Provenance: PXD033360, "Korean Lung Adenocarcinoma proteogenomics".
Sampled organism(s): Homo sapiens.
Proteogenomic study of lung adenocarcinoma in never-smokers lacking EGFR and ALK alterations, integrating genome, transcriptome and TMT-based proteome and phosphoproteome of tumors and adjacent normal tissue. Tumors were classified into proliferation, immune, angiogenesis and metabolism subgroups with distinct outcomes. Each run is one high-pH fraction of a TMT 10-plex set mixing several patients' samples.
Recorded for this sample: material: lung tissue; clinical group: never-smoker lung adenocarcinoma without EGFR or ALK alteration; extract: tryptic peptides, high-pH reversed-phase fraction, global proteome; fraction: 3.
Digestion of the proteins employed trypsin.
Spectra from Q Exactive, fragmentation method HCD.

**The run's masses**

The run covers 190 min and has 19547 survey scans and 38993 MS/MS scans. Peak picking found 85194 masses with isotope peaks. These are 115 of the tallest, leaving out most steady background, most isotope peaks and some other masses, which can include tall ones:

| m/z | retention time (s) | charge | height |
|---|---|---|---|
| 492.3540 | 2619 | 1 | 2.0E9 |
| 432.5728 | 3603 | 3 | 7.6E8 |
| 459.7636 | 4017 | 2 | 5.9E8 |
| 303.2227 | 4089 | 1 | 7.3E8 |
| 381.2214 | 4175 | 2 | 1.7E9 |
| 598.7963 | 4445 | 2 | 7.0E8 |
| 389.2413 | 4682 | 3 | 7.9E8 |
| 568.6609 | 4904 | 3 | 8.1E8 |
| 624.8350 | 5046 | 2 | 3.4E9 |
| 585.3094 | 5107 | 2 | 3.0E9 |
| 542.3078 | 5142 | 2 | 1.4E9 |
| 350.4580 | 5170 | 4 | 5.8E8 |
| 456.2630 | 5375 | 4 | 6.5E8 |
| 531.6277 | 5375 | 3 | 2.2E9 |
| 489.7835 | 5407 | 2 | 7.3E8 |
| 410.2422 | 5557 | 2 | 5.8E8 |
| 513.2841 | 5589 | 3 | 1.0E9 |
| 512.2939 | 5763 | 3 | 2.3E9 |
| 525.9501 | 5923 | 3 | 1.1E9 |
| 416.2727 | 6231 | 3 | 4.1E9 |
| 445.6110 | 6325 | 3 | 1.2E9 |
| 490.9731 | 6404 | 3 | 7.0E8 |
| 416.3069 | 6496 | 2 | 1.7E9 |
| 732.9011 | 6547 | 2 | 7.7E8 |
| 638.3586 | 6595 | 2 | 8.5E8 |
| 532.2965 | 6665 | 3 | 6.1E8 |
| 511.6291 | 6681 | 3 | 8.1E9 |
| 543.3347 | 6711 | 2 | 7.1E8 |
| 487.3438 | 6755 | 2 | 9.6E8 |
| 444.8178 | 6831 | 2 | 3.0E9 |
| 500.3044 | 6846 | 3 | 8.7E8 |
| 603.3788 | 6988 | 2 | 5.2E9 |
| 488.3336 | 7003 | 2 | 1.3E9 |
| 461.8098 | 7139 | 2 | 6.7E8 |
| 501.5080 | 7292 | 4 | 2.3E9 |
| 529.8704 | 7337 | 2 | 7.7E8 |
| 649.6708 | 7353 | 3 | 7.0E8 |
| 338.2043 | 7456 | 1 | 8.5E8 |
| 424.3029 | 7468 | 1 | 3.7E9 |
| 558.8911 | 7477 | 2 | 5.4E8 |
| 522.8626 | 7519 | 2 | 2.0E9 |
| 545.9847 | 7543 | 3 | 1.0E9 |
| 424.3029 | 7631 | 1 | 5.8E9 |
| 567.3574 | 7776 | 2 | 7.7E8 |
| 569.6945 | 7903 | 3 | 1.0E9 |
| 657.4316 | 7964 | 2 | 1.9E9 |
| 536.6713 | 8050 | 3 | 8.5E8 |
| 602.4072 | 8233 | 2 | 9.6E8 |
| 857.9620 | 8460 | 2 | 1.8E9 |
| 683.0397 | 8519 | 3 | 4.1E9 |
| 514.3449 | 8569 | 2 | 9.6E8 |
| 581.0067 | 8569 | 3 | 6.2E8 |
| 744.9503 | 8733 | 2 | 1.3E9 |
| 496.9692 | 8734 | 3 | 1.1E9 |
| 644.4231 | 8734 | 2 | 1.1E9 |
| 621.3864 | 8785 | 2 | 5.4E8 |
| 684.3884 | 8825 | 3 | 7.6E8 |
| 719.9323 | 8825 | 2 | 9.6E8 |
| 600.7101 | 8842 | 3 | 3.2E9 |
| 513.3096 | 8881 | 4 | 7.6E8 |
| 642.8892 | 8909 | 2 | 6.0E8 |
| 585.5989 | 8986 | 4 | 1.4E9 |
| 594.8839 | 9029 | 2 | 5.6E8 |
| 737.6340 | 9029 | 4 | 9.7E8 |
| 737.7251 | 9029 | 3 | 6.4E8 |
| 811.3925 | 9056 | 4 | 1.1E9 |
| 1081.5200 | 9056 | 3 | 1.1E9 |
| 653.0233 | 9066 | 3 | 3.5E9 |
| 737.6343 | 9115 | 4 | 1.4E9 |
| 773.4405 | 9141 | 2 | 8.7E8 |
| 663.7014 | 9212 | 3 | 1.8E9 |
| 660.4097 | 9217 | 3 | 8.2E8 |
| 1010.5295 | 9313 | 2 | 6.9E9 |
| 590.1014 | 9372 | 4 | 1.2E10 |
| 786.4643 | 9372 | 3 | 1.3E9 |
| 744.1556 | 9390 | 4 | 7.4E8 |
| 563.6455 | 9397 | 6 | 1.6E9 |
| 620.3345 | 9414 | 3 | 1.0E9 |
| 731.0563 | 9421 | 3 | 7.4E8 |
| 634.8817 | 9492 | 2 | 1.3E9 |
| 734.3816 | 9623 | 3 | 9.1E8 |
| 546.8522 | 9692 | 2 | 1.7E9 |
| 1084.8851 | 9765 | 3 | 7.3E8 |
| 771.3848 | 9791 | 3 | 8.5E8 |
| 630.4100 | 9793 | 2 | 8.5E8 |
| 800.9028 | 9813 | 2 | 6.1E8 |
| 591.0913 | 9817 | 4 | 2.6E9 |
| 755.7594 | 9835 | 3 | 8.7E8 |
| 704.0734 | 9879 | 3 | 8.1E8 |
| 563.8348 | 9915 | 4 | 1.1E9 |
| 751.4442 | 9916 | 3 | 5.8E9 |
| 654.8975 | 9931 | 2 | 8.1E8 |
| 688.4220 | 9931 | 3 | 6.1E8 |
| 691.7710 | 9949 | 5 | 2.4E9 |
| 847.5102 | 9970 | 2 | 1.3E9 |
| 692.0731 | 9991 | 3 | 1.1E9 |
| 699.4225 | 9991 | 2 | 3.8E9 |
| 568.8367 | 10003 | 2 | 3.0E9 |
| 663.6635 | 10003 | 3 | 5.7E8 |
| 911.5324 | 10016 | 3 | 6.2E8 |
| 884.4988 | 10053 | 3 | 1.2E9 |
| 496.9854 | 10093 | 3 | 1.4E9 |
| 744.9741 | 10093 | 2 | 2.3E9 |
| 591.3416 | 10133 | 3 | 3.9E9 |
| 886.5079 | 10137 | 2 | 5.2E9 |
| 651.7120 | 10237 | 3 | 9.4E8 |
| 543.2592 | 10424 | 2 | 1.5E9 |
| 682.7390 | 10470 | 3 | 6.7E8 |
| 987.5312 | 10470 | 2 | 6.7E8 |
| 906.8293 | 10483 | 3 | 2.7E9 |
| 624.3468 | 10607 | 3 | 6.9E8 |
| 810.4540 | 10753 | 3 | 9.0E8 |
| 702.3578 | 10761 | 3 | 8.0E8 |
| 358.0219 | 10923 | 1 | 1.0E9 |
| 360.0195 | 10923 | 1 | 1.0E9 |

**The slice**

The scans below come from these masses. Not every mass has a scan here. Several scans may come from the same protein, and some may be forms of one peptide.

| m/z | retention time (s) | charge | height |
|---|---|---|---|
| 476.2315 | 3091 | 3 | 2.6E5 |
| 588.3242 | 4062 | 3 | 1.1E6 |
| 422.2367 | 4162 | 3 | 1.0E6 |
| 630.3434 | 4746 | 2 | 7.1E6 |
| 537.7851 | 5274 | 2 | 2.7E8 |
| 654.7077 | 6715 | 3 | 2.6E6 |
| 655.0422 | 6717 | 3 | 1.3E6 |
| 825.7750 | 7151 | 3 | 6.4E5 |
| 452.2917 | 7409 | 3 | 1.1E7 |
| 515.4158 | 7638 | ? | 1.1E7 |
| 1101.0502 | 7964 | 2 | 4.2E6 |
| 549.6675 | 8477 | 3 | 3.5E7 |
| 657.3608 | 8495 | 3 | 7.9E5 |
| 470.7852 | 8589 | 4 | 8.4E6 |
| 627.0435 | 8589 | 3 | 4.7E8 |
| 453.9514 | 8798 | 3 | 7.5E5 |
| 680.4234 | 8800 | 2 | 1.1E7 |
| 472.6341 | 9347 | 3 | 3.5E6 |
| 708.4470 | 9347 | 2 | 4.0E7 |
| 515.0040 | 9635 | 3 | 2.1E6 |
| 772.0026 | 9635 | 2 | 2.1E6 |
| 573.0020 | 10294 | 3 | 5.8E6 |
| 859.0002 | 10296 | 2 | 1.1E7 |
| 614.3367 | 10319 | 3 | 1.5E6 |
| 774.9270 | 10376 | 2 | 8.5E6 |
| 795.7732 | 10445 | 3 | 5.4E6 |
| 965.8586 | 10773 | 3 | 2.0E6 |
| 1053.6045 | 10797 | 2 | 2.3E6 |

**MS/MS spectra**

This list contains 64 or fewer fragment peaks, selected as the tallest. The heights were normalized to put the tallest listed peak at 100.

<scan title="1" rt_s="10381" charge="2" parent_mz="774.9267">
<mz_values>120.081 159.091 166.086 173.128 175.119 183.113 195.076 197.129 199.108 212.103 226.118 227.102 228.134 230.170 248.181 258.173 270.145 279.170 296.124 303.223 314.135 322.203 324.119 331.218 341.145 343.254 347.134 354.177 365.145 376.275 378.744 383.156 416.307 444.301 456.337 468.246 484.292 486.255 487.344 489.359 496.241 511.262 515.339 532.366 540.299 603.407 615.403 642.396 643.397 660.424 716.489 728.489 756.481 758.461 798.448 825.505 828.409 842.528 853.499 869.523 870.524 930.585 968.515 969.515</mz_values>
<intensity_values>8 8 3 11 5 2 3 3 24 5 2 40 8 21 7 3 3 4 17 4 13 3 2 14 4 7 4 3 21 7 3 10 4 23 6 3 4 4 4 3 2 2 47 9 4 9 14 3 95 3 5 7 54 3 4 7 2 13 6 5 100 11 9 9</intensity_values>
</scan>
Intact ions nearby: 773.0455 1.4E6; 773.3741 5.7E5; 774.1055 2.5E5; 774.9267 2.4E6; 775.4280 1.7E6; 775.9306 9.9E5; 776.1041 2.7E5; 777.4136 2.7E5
Identified fragments: 166.086 = y1 +F, 279.170 = y2 +L, 331.218 = b1 +[+229.1629]-T, 444.301 = b2 +L, 515.339 = b3 +A, 643.397 = b4 +Q, 756.481 = b5 +L, 870.524 = b6 +N, 853.499 = b6-NH3, 303.223 = a1, 416.307 = a2, 487.344 = a3, 615.403 = a4, 728.489 = a5, 842.528 = a6, 199.108 = int. PE-CO, 212.103 = int. NP, 227.102 = int. PE, 228.134 = int. LN, 296.124 = int. PES-H2O, 314.135 = int. PES, 341.145 = int. NPE, 120.081 = Imm-F, 230.170 = intact tag
Best match: [+229.1629]-TLAQLNPESSLF
Posterior probability: 0.99
From: Glucose-6-phosphate isomerase (GPI, P06744)

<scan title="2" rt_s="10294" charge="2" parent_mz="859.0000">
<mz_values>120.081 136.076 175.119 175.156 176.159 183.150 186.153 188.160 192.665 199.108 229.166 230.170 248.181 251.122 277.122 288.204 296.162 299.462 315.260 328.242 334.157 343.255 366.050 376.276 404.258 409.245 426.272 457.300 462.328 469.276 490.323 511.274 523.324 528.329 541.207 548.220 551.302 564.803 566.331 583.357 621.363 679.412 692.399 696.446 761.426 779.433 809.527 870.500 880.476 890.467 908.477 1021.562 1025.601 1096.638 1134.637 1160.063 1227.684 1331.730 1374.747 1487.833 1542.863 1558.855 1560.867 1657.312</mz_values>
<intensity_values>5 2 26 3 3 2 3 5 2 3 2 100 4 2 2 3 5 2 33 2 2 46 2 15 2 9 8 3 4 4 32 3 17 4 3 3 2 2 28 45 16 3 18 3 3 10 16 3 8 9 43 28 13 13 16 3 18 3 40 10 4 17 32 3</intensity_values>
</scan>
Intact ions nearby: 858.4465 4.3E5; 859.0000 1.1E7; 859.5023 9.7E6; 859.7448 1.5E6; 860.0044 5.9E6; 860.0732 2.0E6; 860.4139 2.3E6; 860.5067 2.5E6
Identified fragments: 175.119 = y1 +R, 288.204 = y2 +L, 583.357 = y5 +PPT, 696.446 = y6 +L, 809.527 = y7 +I, 1025.601 = y9 +SE, 1096.638 = y10 +A, 1227.684 = y11 +M, 1374.747 = y12 +F, 343.255 = b1 +[+229.1629]-I, 490.323 = b2 +F, 621.363 = b3 +M, 692.399 = b4 +A, 779.433 = b5 +S, 908.477 = b6 +E, 1021.562 = b7 +I, 1134.637 = b8 +L, 469.276 = y4-NH3, 566.331 = y5-NH3, 679.412 = y6-NH3, 761.426 = b5-H2O, 890.467 = b6-H2O, 315.260 = a1, 462.328 = a2, 880.476 = a6, 199.108 = int. PT, 296.162 = int. PPT, 409.245 = int. LPPT, 120.081 = Imm-F, 230.170 = intact tag
Best match: [+229.1629]-IFMASEILPPTLR
Posterior probability: 0.99
From: Ras GTPase-activating protein 1 (RASA1, P20936)

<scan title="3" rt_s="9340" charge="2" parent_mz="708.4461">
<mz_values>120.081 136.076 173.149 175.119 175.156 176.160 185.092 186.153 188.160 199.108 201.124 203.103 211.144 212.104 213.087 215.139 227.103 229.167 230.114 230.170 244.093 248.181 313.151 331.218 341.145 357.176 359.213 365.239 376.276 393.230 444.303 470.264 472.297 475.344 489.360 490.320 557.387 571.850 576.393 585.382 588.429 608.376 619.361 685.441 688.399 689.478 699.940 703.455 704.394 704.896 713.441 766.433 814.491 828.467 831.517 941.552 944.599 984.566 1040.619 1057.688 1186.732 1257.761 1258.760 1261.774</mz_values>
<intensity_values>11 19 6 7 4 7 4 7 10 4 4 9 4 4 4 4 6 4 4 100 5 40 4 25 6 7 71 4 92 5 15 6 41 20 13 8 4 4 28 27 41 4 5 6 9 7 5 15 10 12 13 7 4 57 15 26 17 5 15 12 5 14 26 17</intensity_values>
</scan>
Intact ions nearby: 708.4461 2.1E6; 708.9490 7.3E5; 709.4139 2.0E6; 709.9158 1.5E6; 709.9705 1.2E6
Identified fragments: 376.276 = y1 +K[+229.1629], 475.344 = y2 +V, 588.429 = y3 +L, 703.455 = y4 +D, 831.517 = y5 +Q, 944.599 = y6 +L, 1057.688 = y7 +I, 359.213 = b1 +[+229.1629]-E, 472.297 = b2 +I, 585.382 = b3 +L, 713.441 = b4 +Q, 828.467 = b5 +D, 941.552 = b6 +L, 1040.619 = b7 +V, 685.441 = y4-H2O, 814.491 = y5-NH3, 331.218 = a1, 444.303 = a2, 557.387 = a3, 699.940 = parent-NH3++, 244.093 = int. QD, 357.176 = int. LQD, 470.264 = int. ILQD, 230.170 = intact tag
Best match: [+229.1629]-EILQDLVK[+229.1629]
Posterior probability: 0.99
From: Proteasome adapter and scaffold protein ECM29 (ECPAS, Q5VYK3)

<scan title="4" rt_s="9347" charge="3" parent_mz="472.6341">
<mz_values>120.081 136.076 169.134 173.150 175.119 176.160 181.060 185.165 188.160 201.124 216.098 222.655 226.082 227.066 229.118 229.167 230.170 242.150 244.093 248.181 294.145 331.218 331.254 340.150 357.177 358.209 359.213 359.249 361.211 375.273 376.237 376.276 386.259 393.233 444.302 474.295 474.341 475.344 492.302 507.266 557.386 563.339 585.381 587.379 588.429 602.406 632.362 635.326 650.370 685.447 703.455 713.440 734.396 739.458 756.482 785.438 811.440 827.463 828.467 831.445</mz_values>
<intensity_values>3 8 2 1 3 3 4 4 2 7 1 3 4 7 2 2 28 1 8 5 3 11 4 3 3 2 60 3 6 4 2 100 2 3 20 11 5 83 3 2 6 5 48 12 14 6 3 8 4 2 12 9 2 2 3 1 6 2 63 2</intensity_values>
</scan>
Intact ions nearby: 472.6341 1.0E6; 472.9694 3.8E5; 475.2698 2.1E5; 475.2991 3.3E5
The same neutral mass as scan 3, in a different charge state and at about the same time. Recurring here: that scan's b1, b3, b4, b5, y1, y2, y3 and y4.
Identified fragments: 376.276 = y1 +K[+229.1629], 475.344 = y2 +V, 588.429 = y3 +L, 703.455 = y4 +D, 359.213 = b1 +[+229.1629]-E, 585.381 = b3 +IL, 713.440 = b4 +Q, 828.467 = b5 +D, 359.249 = y1-NH3, 685.447 = y4-H2O, 811.440 = b5-NH3, 331.218 = a1, 444.302 = a2, 557.386 = a3, 201.124 = int. DL-CO, 216.098 = int. QD-CO, 229.118 = int. DL, 242.150 = int. LQ, 244.093 = int. QD, 357.177 = int. LQD, 230.170 = intact tag
Best match: [+229.1629]-EILQDLVK[+229.1629]
Posterior probability: 0.99
From: Proteasome adapter and scaffold protein ECM29 (ECPAS, Q5VYK3)

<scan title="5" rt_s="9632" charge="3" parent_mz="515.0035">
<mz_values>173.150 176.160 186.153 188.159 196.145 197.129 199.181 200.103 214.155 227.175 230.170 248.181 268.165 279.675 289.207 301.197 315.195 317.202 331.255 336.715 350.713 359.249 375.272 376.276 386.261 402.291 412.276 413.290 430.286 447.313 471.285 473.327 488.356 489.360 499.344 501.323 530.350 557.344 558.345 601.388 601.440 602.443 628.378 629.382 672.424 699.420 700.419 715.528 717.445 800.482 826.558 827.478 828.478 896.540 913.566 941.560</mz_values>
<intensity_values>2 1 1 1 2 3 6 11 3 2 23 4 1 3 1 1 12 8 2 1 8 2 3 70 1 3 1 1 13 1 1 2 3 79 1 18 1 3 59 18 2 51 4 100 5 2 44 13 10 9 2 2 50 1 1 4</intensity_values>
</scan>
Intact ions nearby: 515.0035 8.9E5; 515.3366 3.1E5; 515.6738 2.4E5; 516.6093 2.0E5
Identified fragments: 376.276 = y1 +K[+229.1629], 489.360 = y2 +L, 602.443 = y3 +L, 715.528 = y4 +I, 317.202 = b1 +[+229.1629]-S, 430.286 = b2 +L, 501.323 = b3 +A, 558.345 = b4 +G, 629.382 = b5 +A, 700.419 = b6 +A, 828.478 = b7 +Q, 941.560 = b8 +I, 359.249 = y1-NH3, 826.558 = y5-NH3, 412.276 = b2-H2O, 289.207 = a1, 402.291 = a2, 473.327 = a3, 530.350 = a4, 601.388 = a5, 672.424 = a6, 800.482 = a7, 913.566 = a8, 199.181 = int. IL-CO, 200.103 = int. AQ, 227.175 = int. IL, 230.170 = intact tag
Best match: [+229.1629]-SLAGAAQILLK[+229.1629]
Posterior probability: 0.99
From: Mediator of RNA polymerase II transcription subunit 17 (MED17, Q9NVC6)

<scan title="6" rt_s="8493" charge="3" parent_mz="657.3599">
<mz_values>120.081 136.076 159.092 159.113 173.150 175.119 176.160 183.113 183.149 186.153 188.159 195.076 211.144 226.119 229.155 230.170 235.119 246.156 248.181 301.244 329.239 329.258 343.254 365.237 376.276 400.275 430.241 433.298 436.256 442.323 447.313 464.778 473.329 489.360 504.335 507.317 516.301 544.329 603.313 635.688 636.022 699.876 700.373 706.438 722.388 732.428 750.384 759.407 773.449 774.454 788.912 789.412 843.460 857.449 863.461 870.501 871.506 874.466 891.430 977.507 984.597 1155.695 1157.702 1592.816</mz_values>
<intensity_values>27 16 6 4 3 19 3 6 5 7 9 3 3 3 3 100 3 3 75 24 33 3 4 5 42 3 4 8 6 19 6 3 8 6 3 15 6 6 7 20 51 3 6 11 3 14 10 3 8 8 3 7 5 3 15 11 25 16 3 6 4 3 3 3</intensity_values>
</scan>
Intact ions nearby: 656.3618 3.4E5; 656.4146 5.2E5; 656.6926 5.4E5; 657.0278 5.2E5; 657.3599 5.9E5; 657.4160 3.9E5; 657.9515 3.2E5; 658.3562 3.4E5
Identified fragments: 376.276 = y1 +K[+229.1629], 507.317 = y2 +M, 732.428 = y4 +PQ, 329.239 = b1 +[+229.1629]-V, 603.313 = b4 +GGC[+57.0215], 750.384 = b5 +F, 863.461 = b6 +L, 977.507 = b7 +N, 301.244 = a1, 722.388 = a5, 635.688 = parent-CH4SO+++, 120.081 = Imm-F, 230.170 = intact tag, 636.022 = parent-CH4SO+++ isotope
Best match: [+229.1629]-VGGC[+57.0215]FLNLM[+15.9949]PQMK[+229.1629] isolated at M+1
Posterior probability: 0.90
From: Rho guanine nucleotide exchange factor 7 (ARHGEF7, Q14155)

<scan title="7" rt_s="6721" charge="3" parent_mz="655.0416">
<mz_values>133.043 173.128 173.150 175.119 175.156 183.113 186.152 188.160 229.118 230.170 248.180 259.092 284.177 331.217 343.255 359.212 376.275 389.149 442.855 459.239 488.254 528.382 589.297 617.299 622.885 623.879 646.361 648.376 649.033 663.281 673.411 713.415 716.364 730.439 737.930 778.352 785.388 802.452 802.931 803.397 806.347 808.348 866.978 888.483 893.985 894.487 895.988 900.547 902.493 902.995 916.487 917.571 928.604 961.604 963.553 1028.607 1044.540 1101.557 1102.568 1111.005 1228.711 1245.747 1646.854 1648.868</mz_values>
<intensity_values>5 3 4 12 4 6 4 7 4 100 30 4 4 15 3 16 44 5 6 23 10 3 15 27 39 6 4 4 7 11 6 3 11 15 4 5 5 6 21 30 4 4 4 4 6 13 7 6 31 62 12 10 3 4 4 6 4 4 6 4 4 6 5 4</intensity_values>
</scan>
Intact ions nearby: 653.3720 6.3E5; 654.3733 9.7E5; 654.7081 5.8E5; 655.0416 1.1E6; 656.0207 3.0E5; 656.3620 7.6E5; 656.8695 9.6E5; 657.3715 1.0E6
Identified fragments: 376.275 = y1 +K[+229.1629], 917.571 = y6, 1245.747 = y9 +SLQ, 359.212 = b1 +[+229.1629]-E, 488.254 = b2 +E, 617.299 = b3 +E, 716.364 = b4 +V, 803.397 = b5 +S, 916.487 = b6 +L, 1044.540 = b7 +Q, 1101.557 = b8 +G, 730.439 = y4-NH3, 900.547 = y6-NH3, 1028.607 = y7-NH3, 1228.711 = y9-NH3, 785.388 = b5-H2O, 331.217 = a1, 589.297 = a3, 888.483 = a6, 230.170 = intact tag, 1102.568 = b8 isotope
Best match: [+229.1629]-EEEVSLQGINTRK[+229.1629] isolated at M+2
Posterior probability: 0.99
From: Actin-binding protein WASF2 (WASF2, Q9Y6W5)

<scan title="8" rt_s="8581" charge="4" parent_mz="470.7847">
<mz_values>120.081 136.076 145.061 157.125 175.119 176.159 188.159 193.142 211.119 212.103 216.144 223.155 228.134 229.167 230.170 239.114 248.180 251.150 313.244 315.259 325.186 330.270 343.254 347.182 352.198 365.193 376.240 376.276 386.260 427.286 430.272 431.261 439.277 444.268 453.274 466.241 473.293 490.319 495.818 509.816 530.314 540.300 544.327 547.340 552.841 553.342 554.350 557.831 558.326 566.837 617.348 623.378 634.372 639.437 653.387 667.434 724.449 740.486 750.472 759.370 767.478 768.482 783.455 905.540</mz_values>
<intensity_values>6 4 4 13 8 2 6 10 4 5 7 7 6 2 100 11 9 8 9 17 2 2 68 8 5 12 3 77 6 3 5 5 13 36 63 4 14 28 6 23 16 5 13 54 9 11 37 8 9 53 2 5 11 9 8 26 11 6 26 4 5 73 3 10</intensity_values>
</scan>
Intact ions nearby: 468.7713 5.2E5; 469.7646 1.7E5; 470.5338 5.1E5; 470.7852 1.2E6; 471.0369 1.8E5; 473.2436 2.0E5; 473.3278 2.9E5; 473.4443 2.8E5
Identified fragments: 376.276 = y1 +K[+229.1629], 490.319 = y2 +N, 547.340 = y3 +G, 634.372 = y4 +S, 343.254 = b1 +[+229.1629]-L, 554.350 = b3 +PN, 667.434 = b4 +L, 768.482 = b5 +T, 905.540 = b6 +H, 453.274 = b6++, 509.816 = b7++ +L, 566.837 = b8++ +N, 623.378 = b9++ +L, 473.293 = y2-NH3, 530.314 = y3-NH3, 617.348 = y4-NH3, 750.472 = b5-H2O, 444.268 = b6-H2O++, 557.831 = b8-H2O++, 558.326 = b8-NH3++, 315.259 = a1, 639.437 = a4, 740.486 = a5, 145.061 = int. SG, 211.119 = int. TH-CO, 212.103 = int. PN, 223.155 = int. HL-CO, 228.134 = int. NL, 239.114 = int. TH, 251.150 = int. HL, 325.186 = int. PNL, 352.198 = int. LTH, 365.193 = int. HLN, 466.241 = int. NLTH, 230.170 = intact tag
Best match: [+229.1629]-LPNLTHLNLSGNK[+229.1629] isolated at M+1
Posterior probability: 0.99
From: Acidic leucine-rich nuclear phosphoprotein 32 family member B (ANP32B, Q92688)

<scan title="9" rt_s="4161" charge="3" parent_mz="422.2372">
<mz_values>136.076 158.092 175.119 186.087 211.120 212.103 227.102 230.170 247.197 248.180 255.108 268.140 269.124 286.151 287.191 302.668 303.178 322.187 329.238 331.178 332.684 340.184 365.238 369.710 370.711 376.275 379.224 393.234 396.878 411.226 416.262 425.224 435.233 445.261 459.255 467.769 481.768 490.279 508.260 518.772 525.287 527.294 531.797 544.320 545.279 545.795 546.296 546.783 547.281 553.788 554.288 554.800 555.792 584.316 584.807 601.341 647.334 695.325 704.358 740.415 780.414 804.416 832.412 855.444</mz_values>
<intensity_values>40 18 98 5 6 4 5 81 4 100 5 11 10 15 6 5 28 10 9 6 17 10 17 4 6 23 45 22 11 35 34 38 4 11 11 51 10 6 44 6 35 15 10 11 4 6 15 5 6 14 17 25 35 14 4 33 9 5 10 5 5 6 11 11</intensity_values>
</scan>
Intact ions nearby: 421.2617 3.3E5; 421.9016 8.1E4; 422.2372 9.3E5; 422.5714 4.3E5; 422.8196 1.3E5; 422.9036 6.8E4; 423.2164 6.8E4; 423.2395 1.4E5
Identified fragments: 175.119 = y1 +R, 303.178 = y2 +Q, 416.262 = y3 +L, 544.320 = y4 +Q, 601.341 = y5 +G, 379.224 = y6++ +R, 393.234 = b1 +[+229.1629]-Y, 508.260 = b2 +D, 332.684 = b3++ +R, 425.224 = b5++ +GQ, 481.768 = b6++ +L, 545.795 = b7++ +Q, 158.092 = y1-NH3, 286.151 = y2-NH3, 527.294 = y4-NH3, 584.316 = y5-NH3, 740.415 = y6-NH3, 370.711 = y6-NH3++, 855.444 = y7-NH3, 647.334 = b3-NH3, 704.358 = b4-NH3, 832.412 = b5-NH3, 365.238 = a1, 186.087 = int. GQ, 136.076 = Imm-Y, 230.170 = intact tag
Best match: [+229.1629]-YDRGQLQR
Posterior probability: 0.99
From: Protein phosphatase 1 regulatory subunit 14D (PPP1R14D, Q9NXH3)

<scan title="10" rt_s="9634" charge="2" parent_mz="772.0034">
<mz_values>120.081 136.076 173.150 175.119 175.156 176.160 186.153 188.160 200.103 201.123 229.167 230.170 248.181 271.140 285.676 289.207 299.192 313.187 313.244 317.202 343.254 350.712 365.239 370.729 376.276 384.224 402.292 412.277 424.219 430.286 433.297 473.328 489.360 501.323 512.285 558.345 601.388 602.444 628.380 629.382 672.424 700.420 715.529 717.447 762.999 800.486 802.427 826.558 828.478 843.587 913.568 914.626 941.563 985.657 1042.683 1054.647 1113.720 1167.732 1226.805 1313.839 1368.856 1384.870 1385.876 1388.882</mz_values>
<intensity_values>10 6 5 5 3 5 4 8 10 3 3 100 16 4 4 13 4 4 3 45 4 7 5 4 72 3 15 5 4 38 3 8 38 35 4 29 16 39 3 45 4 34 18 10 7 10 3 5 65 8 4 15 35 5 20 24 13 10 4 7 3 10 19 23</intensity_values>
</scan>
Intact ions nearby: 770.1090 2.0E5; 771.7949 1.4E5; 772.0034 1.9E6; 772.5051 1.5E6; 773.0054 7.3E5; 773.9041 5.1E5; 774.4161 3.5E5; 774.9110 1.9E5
Same neutral mass as scan 5, in a different charge state and at about the same time. The peaks in common include scan 5's b5, b6, b7, b8, y1, y2, y3 and y4.
Identified fragments: 376.276 = y1 +K[+229.1629], 489.360 = y2 +L, 602.444 = y3 +L, 715.529 = y4 +I, 843.587 = y5 +Q, 914.626 = y6 +A, 985.657 = y7 +A, 1042.683 = y8 +G, 1113.720 = y9 +A, 1226.805 = y10 +L, 317.202 = b1 +[+229.1629]-S, 430.286 = b2 +L, 501.323 = b3 +A, 558.345 = b4 +G, 629.382 = b5 +A, 700.420 = b6 +A, 828.478 = b7 +Q, 941.563 = b8 +I, 1054.647 = b9 +L, 1167.732 = b10 +L, 826.558 = y5-NH3, 412.277 = b2-H2O, 289.207 = a1, 402.292 = a2, 473.328 = a3, 601.388 = a5, 672.424 = a6, 800.486 = a7, 913.568 = a8, 762.999 = parent-H2O++, 200.103 = int. AQ, 271.140 = int. AAQ, 313.187 = int. AQI, 384.224 = int. AAQI, 230.170 = intact tag
Best match: [+229.1629]-SLAGAAQILLK[+229.1629]
Posterior probability: 0.99
From: Mediator of RNA polymerase II transcription subunit 17 (MED17, Q9NVC6)

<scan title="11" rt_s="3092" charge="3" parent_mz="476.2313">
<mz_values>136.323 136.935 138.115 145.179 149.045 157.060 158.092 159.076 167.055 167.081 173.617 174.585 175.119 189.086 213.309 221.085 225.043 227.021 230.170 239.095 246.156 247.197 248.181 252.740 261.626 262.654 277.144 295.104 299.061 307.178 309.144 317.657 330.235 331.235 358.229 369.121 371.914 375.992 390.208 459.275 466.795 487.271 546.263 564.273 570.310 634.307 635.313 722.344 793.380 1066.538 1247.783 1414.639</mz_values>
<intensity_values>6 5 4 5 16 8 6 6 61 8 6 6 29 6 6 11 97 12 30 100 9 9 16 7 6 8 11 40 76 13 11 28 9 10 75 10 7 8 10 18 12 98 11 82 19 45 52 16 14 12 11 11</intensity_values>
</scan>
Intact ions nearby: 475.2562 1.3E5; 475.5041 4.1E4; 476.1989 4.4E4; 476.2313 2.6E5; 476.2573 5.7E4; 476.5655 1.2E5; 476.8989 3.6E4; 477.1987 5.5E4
Identified fragments: 175.119 = y1 +R, 390.208 = y3 +SQ, 564.273 = y5 +SS, 635.313 = y6 +A, 722.344 = y7 +S, 793.380 = y8 +A, 358.229 = b1 +[+229.1629]-Q, 487.271 = b2 +E, 634.307 = b3 +M[+15.9949], 158.092 = y1-NH3, 546.263 = y5-H2O, 570.310 = b3-CH4SO, 330.235 = a1, 459.275 = a2, 230.170 = intact tag
Best match: [+229.1629]-QEM[+15.9949]ASASSSQR
Posterior probability: 0.99
From: Heterogeneous nuclear ribonucleoprotein A1 (HNRNPA1, P09651) (or a close relative)

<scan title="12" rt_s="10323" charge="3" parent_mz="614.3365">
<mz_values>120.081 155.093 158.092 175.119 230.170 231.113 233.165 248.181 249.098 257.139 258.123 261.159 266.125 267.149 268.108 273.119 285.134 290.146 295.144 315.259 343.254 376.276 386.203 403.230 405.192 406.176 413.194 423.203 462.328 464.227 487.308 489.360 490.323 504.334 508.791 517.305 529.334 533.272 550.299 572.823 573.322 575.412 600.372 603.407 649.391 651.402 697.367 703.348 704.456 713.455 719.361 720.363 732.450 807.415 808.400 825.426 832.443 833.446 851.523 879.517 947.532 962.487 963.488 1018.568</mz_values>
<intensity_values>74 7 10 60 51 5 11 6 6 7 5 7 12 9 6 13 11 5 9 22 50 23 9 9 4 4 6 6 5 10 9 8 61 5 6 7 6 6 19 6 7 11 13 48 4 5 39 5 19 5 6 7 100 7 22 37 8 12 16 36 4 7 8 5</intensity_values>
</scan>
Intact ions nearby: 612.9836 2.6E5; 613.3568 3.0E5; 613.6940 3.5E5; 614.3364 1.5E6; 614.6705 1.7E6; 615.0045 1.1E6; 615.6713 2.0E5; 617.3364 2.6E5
Identified fragments: 175.119 = y1 +R, 290.146 = y2 +D, 403.230 = y3 +L, 550.299 = y4 +F, 697.367 = y5 +F, 825.426 = y6 +Q, 962.487 = y7 +H, 343.254 = b1 +[+229.1629]-I, 490.323 = b2 +F, 603.407 = b3 +L, 732.450 = b4 +E, 879.517 = b5 +F, 508.791 = b6++ +H, 572.823 = b7++ +Q, 158.092 = y1-NH3, 273.119 = y2-NH3, 386.203 = y3-NH3, 533.272 = y4-NH3, 807.415 = y6-H2O, 808.400 = y6-NH3, 315.259 = a1, 462.328 = a2, 575.412 = a3, 704.456 = a4, 851.523 = a5, 233.165 = int. FL-CO, 257.139 = int. FH-CO, 261.159 = int. FL, 266.125 = int. HQ, 267.149 = int. FF-CO, 285.134 = int. FH, 295.144 = int. FF, 413.194 = int. FHQ, 423.203 = int. QFF, 120.081 = Imm-F, 230.170 = intact tag, 573.322 = b7++ isotope, 963.488 = y7 isotope
Best match: [+229.1629]-IFLEFHQFFLDR
Posterior probability: 0.99
From: Rho guanine nucleotide exchange factor 12 (ARHGEF12, Q9NZN5)

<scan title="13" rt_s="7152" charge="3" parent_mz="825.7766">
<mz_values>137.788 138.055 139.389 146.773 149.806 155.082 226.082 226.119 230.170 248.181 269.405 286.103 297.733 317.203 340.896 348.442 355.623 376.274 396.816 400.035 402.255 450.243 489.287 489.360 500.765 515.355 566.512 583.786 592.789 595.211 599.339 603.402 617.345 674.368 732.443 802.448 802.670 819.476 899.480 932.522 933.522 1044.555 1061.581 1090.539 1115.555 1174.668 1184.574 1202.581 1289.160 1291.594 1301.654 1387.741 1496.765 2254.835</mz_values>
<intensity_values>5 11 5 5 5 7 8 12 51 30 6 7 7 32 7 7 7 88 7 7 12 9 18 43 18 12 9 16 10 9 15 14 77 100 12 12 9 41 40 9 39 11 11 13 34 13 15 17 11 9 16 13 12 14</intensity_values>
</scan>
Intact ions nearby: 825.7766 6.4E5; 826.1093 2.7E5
Identified fragments: 376.274 = y1 +K[+229.1629], 489.360 = y2 +I, 603.402 = y3 +N, 732.443 = y4 +E, 819.476 = y5 +S, 933.522 = y6 +N, 1061.581 = y7 +Q, 1174.668 = y8 +I, 402.255 = b2 +[+229.1629]-TA, 489.287 = b3 +S, 617.345 = b4 +Q, 674.368 = b5 +G, 899.480 = b7 +PQ, 1115.555 = b9 +TD, 1202.581 = b10 +S, 1301.654 = b11 +V, 802.448 = y5-NH3, 1044.555 = y7-NH3, 599.339 = b4-H2O, 1184.574 = b10-H2O, 155.082 = int. GP, 226.119 = int. PQ, 230.170 = intact tag
Best match: [+229.1629]-TASQGPQTDSVIQNSENIK[+229.1629]
Posterior probability: 0.99
From: Rho guanine nucleotide exchange factor 12 (ARHGEF12, Q9NZN5)

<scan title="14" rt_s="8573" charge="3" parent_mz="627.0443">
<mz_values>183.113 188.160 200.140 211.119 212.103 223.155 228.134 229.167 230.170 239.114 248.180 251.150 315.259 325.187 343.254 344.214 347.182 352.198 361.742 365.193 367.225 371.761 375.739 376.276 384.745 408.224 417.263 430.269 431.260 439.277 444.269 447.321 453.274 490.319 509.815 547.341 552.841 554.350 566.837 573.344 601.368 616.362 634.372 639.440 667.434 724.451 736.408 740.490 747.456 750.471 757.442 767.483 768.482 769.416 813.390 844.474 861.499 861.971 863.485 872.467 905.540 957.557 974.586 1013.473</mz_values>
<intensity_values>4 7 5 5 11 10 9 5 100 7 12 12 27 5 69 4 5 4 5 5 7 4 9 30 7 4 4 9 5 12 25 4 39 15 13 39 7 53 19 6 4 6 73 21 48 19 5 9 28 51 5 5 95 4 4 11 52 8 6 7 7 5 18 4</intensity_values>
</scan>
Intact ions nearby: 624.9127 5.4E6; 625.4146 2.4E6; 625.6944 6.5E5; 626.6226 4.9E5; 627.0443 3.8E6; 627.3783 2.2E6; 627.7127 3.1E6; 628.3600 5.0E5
Identified fragments: 376.276 = y1 +K[+229.1629], 490.319 = y2 +N, 547.341 = y3 +G, 634.372 = y4 +S, 747.456 = y5 +L, 861.499 = y6 +N, 974.586 = y7 +L, 343.254 = b1 +[+229.1629]-L, 554.350 = b3 +PN, 667.434 = b4 +L, 768.482 = b5 +T, 905.540 = b6 +H, 453.274 = b6++, 509.815 = b7++ +L, 566.837 = b8++ +N, 616.362 = y4-H2O, 844.474 = y6-NH3, 957.557 = y7-NH3, 750.471 = b5-H2O, 444.269 = b6-H2O++, 315.259 = a1, 639.440 = a4, 740.490 = a5, 200.140 = int. NL-CO, 211.119 = int. TH-CO, 212.103 = int. PN, 223.155 = int. HL-CO, 228.134 = int. NL, 239.114 = int. TH, 251.150 = int. HL, 325.187 = int. PNL, 352.198 = int. LTH, 365.193 = int. HLN, 230.170 = intact tag
Best match: [+229.1629]-LPNLTHLNLSGNK[+229.1629]
Posterior probability: 0.99
From: Acidic leucine-rich nuclear phosphoprotein 32 family member B (ANP32B, Q92688)

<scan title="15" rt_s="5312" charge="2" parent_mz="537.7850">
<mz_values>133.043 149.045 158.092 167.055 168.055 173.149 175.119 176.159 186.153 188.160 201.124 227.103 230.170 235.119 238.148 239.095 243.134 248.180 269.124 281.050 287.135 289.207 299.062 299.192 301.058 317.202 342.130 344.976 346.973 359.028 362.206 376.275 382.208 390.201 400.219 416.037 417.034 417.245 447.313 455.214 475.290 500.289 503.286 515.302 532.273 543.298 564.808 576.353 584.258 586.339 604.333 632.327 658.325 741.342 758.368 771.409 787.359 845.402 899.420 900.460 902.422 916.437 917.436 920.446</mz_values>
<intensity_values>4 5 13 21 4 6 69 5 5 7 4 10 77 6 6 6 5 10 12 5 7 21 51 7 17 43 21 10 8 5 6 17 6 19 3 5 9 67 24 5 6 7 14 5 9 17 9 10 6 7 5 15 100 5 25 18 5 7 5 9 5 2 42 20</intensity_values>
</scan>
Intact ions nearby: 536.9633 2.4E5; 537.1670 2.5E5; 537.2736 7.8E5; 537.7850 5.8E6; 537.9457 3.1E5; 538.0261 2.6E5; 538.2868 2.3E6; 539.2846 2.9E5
Identified fragments: 175.119 = y1 +R, 417.245 = y3 +LE, 532.273 = y4 +D, 758.368 = y6 +PE, 317.202 = b1 +[+229.1629]-S, 543.298 = b3 +PE, 658.325 = b4 +D, 771.409 = b5 +L, 158.092 = y1-NH3, 287.135 = y2-NH3, 400.219 = y3-NH3, 741.342 = y6-NH3, 289.207 = a1, 515.302 = a3, 227.103 = int. PE, 243.134 = int. LE, 342.130 = int. PED, 455.214 = int. PEDL, 584.258 = int. PEDLE, 230.170 = intact tag
Best match: [+229.1629]-SPEDLER
Posterior probability: 0.98
From: Glucose-6-phosphate isomerase (GPI, P06744) (or a close relative)

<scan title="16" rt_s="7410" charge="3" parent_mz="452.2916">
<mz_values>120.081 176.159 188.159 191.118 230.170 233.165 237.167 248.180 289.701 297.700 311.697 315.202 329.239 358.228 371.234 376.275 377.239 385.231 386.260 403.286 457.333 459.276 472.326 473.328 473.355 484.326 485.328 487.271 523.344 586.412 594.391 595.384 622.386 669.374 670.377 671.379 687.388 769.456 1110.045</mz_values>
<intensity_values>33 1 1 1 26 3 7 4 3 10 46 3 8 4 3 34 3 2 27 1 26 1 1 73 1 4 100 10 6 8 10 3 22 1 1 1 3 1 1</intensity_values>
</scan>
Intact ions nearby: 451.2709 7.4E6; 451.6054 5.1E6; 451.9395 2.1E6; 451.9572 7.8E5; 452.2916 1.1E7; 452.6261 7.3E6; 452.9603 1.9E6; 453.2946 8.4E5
Identified fragments: 376.275 = y1 +K[+229.1629], 473.328 = y2 +P, 237.167 = y2++, 586.412 = y3 +L, 329.239 = b1 +[+229.1629]-V, 386.260 = b2 +G, 485.328 = b3 +V, 622.386 = b4 +H, 311.697 = b4++, 769.456 = b5 +F, 385.231 = b5++, 457.333 = a3, 594.391 = a4, 120.081 = Imm-F, 230.170 = intact tag
Best match: [+229.1629]-VGVHFLPK[+229.1629]
Posterior probability: 0.99
From: Adenosylhomocysteinase (AHCY, P23526)

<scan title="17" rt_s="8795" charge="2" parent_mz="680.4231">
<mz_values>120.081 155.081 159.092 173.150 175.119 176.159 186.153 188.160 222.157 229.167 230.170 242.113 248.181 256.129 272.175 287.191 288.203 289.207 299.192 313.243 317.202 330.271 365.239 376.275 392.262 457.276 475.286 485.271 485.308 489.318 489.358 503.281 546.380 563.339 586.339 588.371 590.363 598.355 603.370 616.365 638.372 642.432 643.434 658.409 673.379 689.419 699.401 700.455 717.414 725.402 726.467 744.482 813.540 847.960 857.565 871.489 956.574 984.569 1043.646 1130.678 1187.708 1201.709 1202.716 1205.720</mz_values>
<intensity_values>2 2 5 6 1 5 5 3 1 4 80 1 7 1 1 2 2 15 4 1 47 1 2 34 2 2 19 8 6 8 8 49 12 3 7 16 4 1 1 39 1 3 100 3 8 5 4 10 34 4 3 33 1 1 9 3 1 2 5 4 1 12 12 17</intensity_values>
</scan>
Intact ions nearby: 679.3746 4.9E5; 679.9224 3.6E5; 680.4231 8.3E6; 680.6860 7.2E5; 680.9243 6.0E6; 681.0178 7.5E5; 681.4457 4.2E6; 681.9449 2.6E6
Identified fragments: 376.275 = y1 +K[+229.1629], 489.358 = y2 +L, 546.380 = y3 +G, 643.434 = y4 +P, 744.482 = y5 +T, 857.565 = y6 +I, 1043.646 = y7 +W, 317.202 = b1 +[+229.1629]-S, 503.281 = b2 +W, 616.365 = b3 +I, 717.414 = b4 +T, 871.489 = b6 +PG, 984.569 = b7 +L, 726.467 = y5-H2O, 485.271 = b2-H2O, 598.355 = b3-H2O, 699.401 = b4-H2O, 289.207 = a1, 475.286 = a2, 588.371 = a3, 689.419 = a4, 956.574 = a7, 155.081 = int. PG, 256.129 = int. TPG, 159.092 = Imm-W, 230.170 = intact tag
Best match: [+229.1629]-SWITPGLK[+229.1629]
Posterior probability: 0.99
From: Alpha-1B-glycoprotein (A1BG, P04217)

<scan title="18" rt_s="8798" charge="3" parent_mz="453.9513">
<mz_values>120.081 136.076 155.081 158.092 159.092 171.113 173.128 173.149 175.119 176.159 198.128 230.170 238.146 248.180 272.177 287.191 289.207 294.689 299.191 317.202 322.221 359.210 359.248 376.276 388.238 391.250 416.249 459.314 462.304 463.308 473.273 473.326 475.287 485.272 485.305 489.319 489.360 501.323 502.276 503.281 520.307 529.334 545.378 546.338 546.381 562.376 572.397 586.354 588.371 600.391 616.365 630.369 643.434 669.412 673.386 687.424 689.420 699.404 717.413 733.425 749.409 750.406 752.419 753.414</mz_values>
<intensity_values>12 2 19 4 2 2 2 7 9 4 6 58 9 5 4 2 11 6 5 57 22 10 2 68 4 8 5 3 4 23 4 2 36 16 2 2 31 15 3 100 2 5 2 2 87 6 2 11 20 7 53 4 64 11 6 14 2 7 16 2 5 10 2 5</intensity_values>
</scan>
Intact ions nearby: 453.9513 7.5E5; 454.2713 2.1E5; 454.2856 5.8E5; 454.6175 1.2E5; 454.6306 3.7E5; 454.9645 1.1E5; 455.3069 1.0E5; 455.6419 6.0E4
The same neutral mass as scan 17, at another charge and at about the same time. The peaks in common include scan 17's b1, b2, b3, b4, y1, y2, y3 and y4.
Identified fragments: 376.276 = y1 +K[+229.1629], 489.360 = y2 +L, 546.381 = y3 +G, 643.434 = y4 +P, 322.221 = y4++, 317.202 = b1 +[+229.1629]-S, 503.281 = b2 +W, 616.365 = b3 +I, 717.413 = b4 +T, 359.248 = y1-NH3, 485.272 = b2-H2O, 699.404 = b4-H2O, 289.207 = a1, 475.287 = a2, 588.371 = a3, 689.420 = a4, 155.081 = int. PG, 171.113 = int. GL, 159.092 = Imm-W, 230.170 = intact tag
Best match: [+229.1629]-SWITPGLK[+229.1629]
Posterior probability: 0.99
From: Alpha-1B-glycoprotein (A1BG, P04217)

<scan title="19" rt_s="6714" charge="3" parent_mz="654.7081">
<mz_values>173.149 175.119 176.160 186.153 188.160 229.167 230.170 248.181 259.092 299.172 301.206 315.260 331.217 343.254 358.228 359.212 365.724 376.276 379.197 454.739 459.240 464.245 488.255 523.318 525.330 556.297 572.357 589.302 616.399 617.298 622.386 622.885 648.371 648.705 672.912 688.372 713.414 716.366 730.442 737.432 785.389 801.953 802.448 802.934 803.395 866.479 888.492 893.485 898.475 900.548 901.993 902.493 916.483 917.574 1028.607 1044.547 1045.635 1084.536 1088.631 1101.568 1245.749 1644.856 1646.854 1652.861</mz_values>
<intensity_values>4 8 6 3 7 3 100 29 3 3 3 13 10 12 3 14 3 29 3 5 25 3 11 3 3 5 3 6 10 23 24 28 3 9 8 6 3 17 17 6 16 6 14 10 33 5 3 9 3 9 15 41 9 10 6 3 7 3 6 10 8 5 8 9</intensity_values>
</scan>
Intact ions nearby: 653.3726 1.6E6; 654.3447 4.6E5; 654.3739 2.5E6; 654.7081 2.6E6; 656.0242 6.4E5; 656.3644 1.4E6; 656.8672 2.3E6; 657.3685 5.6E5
Identified fragments: 376.276 = y1 +K[+229.1629], 917.574 = y6, 1045.635 = y7 +Q, 523.318 = y7++, 1245.749 = y9 +SL, 672.912 = y10++ +V, 737.432 = y11++ +E, 801.953 = y12++ +E, 359.212 = b1 +[+229.1629]-E, 488.255 = b2 +E, 617.298 = b3 +E, 716.366 = b4 +V, 803.395 = b5 +S, 916.483 = b6 +L, 1044.547 = b7 +Q, 1101.568 = b8 +G, 616.399 = y3-NH3, 730.442 = y4-NH3, 365.724 = y4-NH3++, 900.548 = y6-NH3, 1028.607 = y7-NH3, 785.389 = b5-H2O, 898.475 = b6-H2O, 1084.536 = b8-NH3, 331.217 = a1, 589.302 = a3, 688.372 = a4, 888.492 = a6, 648.371 = parent-H2O+++, 648.705 = parent-NH3+++, 259.092 = int. EE, 299.172 = int. LQG, 230.170 = intact tag, 802.448 = y12++ isotope
Best match: [+229.1629]-EEEVSLQGINTRK[+229.1629] isolated at M+1
Posterior probability: 0.99
From: Actin-binding protein WASF2 (WASF2, Q9Y6W5)

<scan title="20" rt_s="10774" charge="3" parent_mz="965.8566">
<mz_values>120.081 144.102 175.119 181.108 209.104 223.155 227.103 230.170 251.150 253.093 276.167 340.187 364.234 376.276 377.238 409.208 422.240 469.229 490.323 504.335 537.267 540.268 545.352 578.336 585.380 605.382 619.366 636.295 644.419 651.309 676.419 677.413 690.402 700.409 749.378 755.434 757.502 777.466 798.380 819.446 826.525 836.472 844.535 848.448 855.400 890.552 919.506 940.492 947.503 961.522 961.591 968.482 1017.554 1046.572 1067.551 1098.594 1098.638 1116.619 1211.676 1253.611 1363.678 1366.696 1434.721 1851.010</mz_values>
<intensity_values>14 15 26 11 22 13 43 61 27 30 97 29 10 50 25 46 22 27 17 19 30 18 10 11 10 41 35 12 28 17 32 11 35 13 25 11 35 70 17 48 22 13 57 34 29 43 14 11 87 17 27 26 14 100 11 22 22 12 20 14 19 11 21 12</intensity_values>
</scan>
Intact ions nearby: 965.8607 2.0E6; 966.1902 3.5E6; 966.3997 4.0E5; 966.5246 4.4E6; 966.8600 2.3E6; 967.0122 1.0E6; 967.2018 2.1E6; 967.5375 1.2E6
Identified fragments: 175.119 = y1 +R, 276.167 = y2 +T, 636.295 = y6, 749.378 = y7 +I, 848.448 = y8 +V, 1098.594 = y10 +HL, 1211.676 = y11 +L, 377.238 = b1 +[+229.1629]-F, 490.323 = b2 +I, 619.366 = b3 +E, 690.402 = b4 +A, 819.446 = b5 +E, 947.503 = b6 +Q, 1046.572 = b7 +V, 919.506 = a6, 340.187 = int. PEL, 364.234 = int. LHL, 469.229 = int. PELE, 540.268 = int. PELEA, 120.081 = Imm-F, 230.170 = intact tag
Best match: [+229.1629]-FIEAEQVPELEAVLHLVIASSDTR
Posterior probability: 0.99
From: Proteasome adapter and scaffold protein ECM29 (ECPAS, Q5VYK3)

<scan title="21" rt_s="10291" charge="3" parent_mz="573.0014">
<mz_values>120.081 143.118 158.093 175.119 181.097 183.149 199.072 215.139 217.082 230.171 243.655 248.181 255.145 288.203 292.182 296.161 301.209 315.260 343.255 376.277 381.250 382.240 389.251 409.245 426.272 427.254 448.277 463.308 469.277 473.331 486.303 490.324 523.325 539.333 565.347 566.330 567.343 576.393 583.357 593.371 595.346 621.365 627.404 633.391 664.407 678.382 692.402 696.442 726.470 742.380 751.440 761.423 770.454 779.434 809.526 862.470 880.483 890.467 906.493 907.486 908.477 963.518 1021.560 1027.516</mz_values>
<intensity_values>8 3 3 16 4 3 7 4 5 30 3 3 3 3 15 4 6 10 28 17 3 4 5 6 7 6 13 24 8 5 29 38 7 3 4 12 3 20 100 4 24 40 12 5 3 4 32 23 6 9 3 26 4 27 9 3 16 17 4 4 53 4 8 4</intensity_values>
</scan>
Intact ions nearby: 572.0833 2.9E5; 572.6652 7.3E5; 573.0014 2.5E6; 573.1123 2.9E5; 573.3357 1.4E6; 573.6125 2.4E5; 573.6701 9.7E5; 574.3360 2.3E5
Same neutral mass as scan 2, at another charge and at about the same time. Shared peaks include that scan's b5, b6, b7, y1, y2, y5, y6 and y7.
Identified fragments: 175.119 = y1 +R, 288.203 = y2 +L, 389.251 = y3 +T, 486.303 = y4 +P, 243.655 = y4++, 583.357 = y5 +P, 292.182 = y5++, 696.442 = y6 +L, 809.526 = y7 +I, 343.255 = b1 +[+229.1629]-I, 490.324 = b2 +F, 621.365 = b3 +M, 692.402 = b4 +A, 779.434 = b5 +S, 908.477 = b6 +E, 1021.560 = b7 +I, 158.093 = y1-NH3, 469.277 = y4-NH3, 565.347 = y5-H2O, 566.330 = y5-NH3, 761.423 = b5-H2O, 890.467 = b6-H2O, 315.260 = a1, 593.371 = a3, 664.407 = a4, 751.440 = a5, 880.483 = a6, 199.072 = int. SE-H2O, 215.139 = int. TL, 217.082 = int. SE, 296.161 = int. PPT, 409.245 = int. LPPT, 120.081 = Imm-F, 230.171 = intact tag
Best match: [+229.1629]-IFMASEILPPTLR
Posterior probability: 0.99
From: Ras GTPase-activating protein 1 (RASA1, P20936)

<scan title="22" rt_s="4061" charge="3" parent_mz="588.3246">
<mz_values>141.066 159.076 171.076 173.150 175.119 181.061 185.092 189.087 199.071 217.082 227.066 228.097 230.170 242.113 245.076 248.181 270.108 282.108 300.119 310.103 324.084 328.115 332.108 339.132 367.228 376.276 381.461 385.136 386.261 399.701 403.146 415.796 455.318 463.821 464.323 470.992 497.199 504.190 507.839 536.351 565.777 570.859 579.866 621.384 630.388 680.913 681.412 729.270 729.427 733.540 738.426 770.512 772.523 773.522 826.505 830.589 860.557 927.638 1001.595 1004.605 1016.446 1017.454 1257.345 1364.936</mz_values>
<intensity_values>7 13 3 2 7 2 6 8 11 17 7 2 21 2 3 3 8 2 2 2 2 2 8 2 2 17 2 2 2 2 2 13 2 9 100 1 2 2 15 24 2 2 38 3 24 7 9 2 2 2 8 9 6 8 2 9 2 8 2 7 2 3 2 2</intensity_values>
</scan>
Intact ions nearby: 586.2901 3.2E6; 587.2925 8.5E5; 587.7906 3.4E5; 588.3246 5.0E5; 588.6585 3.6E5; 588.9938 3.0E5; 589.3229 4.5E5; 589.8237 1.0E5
Identified fragments: 376.276 = y1 +K[+229.1629], 733.540 = y2 +K[+229.1629], 830.589 = y3 +P, 415.796 = y3++, 927.638 = y4 +P, 464.323 = y4++, 507.839 = y5++ +S, 536.351 = y6++ +G, 579.866 = y7++ +S, 630.388 = y8++ +T, 680.913 = y9++ +T, 738.426 = y10++ +D, 159.076 = b2 +AS, 403.146 = b4 +ED, 504.190 = b5 +T, 570.859 = y7-H2O++, 621.384 = y8-H2O++, 729.427 = y10-H2O++, 141.066 = b2-H2O, 270.108 = b3-H2O, 385.136 = b4-H2O, 171.076 = int. TS-H2O, 185.092 = int. SP, 189.087 = int. TS, 199.071 = int. SE-H2O, 217.082 = int. SE, 227.066 = int. ED-H2O, 242.113 = int. GSP, 245.076 = int. ED, 332.108 = int. SED, 455.318 = int. PK[+229.1629], 230.170 = intact tag, 681.412 = y9++ isotope
Best match: ASEDTTSGSPPK[+229.1629]K[+229.1629]
Posterior probability: 0.99
From: Apoptosis inhibitor 5 (API5, Q9BZZ5)

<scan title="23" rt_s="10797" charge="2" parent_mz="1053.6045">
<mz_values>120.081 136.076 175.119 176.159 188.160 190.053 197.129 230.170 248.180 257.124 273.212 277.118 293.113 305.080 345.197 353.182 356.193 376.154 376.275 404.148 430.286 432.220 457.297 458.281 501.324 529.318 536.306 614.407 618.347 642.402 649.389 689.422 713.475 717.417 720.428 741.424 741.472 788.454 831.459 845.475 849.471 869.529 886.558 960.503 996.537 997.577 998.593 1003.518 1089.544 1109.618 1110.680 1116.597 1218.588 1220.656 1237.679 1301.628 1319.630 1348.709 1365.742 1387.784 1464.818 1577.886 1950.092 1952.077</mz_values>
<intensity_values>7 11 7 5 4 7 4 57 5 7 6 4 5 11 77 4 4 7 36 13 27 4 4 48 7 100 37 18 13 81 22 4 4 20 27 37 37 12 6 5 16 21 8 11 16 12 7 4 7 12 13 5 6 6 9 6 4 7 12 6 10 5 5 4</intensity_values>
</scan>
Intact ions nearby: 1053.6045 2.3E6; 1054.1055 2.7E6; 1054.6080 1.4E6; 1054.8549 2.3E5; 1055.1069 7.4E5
Identified fragments: 376.275 = y1 +K[+229.1629], 536.306 = y2 +C[+57.0215], 649.389 = y3 +L, 720.428 = y4 +A, 849.471 = y5 +E, 996.537 = y6 +F, 1109.618 = y7 +L, 1237.679 = y8 +Q, 1365.742 = y9 +Q, 1464.818 = y10 +V, 1577.886 = y11 +L, 345.197 = b1 +[+229.1629]-D, 458.281 = b2 +I, 529.318 = b3 +A, 642.402 = b4 +L, 741.472 = b5 +V, 869.529 = b6 +Q, 1110.680 = b8 +QL, 831.459 = y5-H2O, 1220.656 = y8-NH3, 1348.709 = y9-NH3, 430.286 = a2, 501.324 = a3, 614.407 = a4, 713.475 = a5, 257.124 = int. QQ, 277.118 = int. FE, 356.193 = int. VQQ, 120.081 = Imm-F, 230.170 = intact tag
Best match: [+229.1629]-DIALVQQLFEALC[+57.0215]K[+229.1629]
Posterior probability: 0.99
From: Proteasome adapter and scaffold protein ECM29 (ECPAS, Q5VYK3)

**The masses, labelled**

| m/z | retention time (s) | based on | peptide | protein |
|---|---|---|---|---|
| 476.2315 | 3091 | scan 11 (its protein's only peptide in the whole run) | [+229.1629]-QEM[+15.9949]ASASSSQR | HNRNPA1 (or a close relative) (rests on one peptide) |
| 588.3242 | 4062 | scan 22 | ASEDTTSGSPPK[+229.1629]K[+229.1629] | API5 |
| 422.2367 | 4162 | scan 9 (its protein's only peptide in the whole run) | [+229.1629]-YDRGQLQR | PPP1R14D (rests on one peptide) |
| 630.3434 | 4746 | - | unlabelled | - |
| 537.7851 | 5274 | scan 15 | [+229.1629]-SPEDLER | GPI (or a close relative) |
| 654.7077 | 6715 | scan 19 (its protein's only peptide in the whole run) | [+229.1629]-EEEVSLQGINTRK[+229.1629] isolated at M+1 | WASF2 (rests on one peptide) |
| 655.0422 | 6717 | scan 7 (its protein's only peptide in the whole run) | [+229.1629]-EEEVSLQGINTRK[+229.1629] isolated at M+2 | WASF2 (rests on one peptide) |
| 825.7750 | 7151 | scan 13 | [+229.1629]-TASQGPQTDSVIQNSENIK[+229.1629] | ARHGEF12 |
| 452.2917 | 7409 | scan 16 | [+229.1629]-VGVHFLPK[+229.1629] | AHCY |
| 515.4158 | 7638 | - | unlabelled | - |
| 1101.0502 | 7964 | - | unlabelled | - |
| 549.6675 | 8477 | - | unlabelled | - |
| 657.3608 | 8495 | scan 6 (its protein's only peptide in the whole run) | [+229.1629]-VGGC[+57.0215]FLNLM[+15.9949]PQMK[+229.1629] isolated at M+1 | ARHGEF7 (rests on one peptide) |
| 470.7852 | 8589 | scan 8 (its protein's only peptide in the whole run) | [+229.1629]-LPNLTHLNLSGNK[+229.1629] isolated at M+1 | ANP32B (rests on one peptide) |
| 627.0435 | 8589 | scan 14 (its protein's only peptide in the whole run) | [+229.1629]-LPNLTHLNLSGNK[+229.1629] | ANP32B (rests on one peptide) |
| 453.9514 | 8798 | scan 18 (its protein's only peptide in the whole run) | [+229.1629]-SWITPGLK[+229.1629] | A1BG (rests on one peptide) |
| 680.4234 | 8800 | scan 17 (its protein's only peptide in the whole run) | [+229.1629]-SWITPGLK[+229.1629] | A1BG (rests on one peptide) |
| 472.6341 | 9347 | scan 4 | [+229.1629]-EILQDLVK[+229.1629] | ECPAS |
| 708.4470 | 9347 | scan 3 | [+229.1629]-EILQDLVK[+229.1629] | ECPAS |
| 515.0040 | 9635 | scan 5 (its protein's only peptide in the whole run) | [+229.1629]-SLAGAAQILLK[+229.1629] | MED17 (rests on one peptide) |
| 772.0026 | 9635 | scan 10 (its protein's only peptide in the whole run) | [+229.1629]-SLAGAAQILLK[+229.1629] | MED17 (rests on one peptide) |
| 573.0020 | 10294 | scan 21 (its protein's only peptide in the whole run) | [+229.1629]-IFMASEILPPTLR | RASA1 (rests on one peptide) |
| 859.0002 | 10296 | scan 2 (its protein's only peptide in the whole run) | [+229.1629]-IFMASEILPPTLR | RASA1 (rests on one peptide) |
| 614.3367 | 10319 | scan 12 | [+229.1629]-IFLEFHQFFLDR | ARHGEF12 |
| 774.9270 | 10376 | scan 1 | [+229.1629]-TLAQLNPESSLF | GPI |
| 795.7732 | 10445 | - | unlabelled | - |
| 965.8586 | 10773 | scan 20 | [+229.1629]-FIEAEQVPELEAVLHLVIASSDTR | ECPAS |
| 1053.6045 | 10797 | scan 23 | [+229.1629]-DIALVQQLFEALC[+57.0215]K[+229.1629] | ECPAS |

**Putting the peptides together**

- Scans 1 and 15: 2 peptides of Glucose-6-phosphate isomerase (GPI, P06744). These scans cover residues 195-206 and 455-461 of its 558 residues. 1 of the peptides could also come from a close relative.
- Scans 3, 4, 20 and 23: 3 peptides of Proteasome adapter and scaffold protein ECM29 (ECPAS, Q5VYK3). These scans cover residues 250-273, 437-450 and 1162-1169 of its 1845 residues.
- Scans 12 and 13: 2 peptides of Rho guanine nucleotide exchange factor 12 (ARHGEF12, Q9NZN5). These scans cover residues 421-432 and 1286-1304 of its 1544 residues.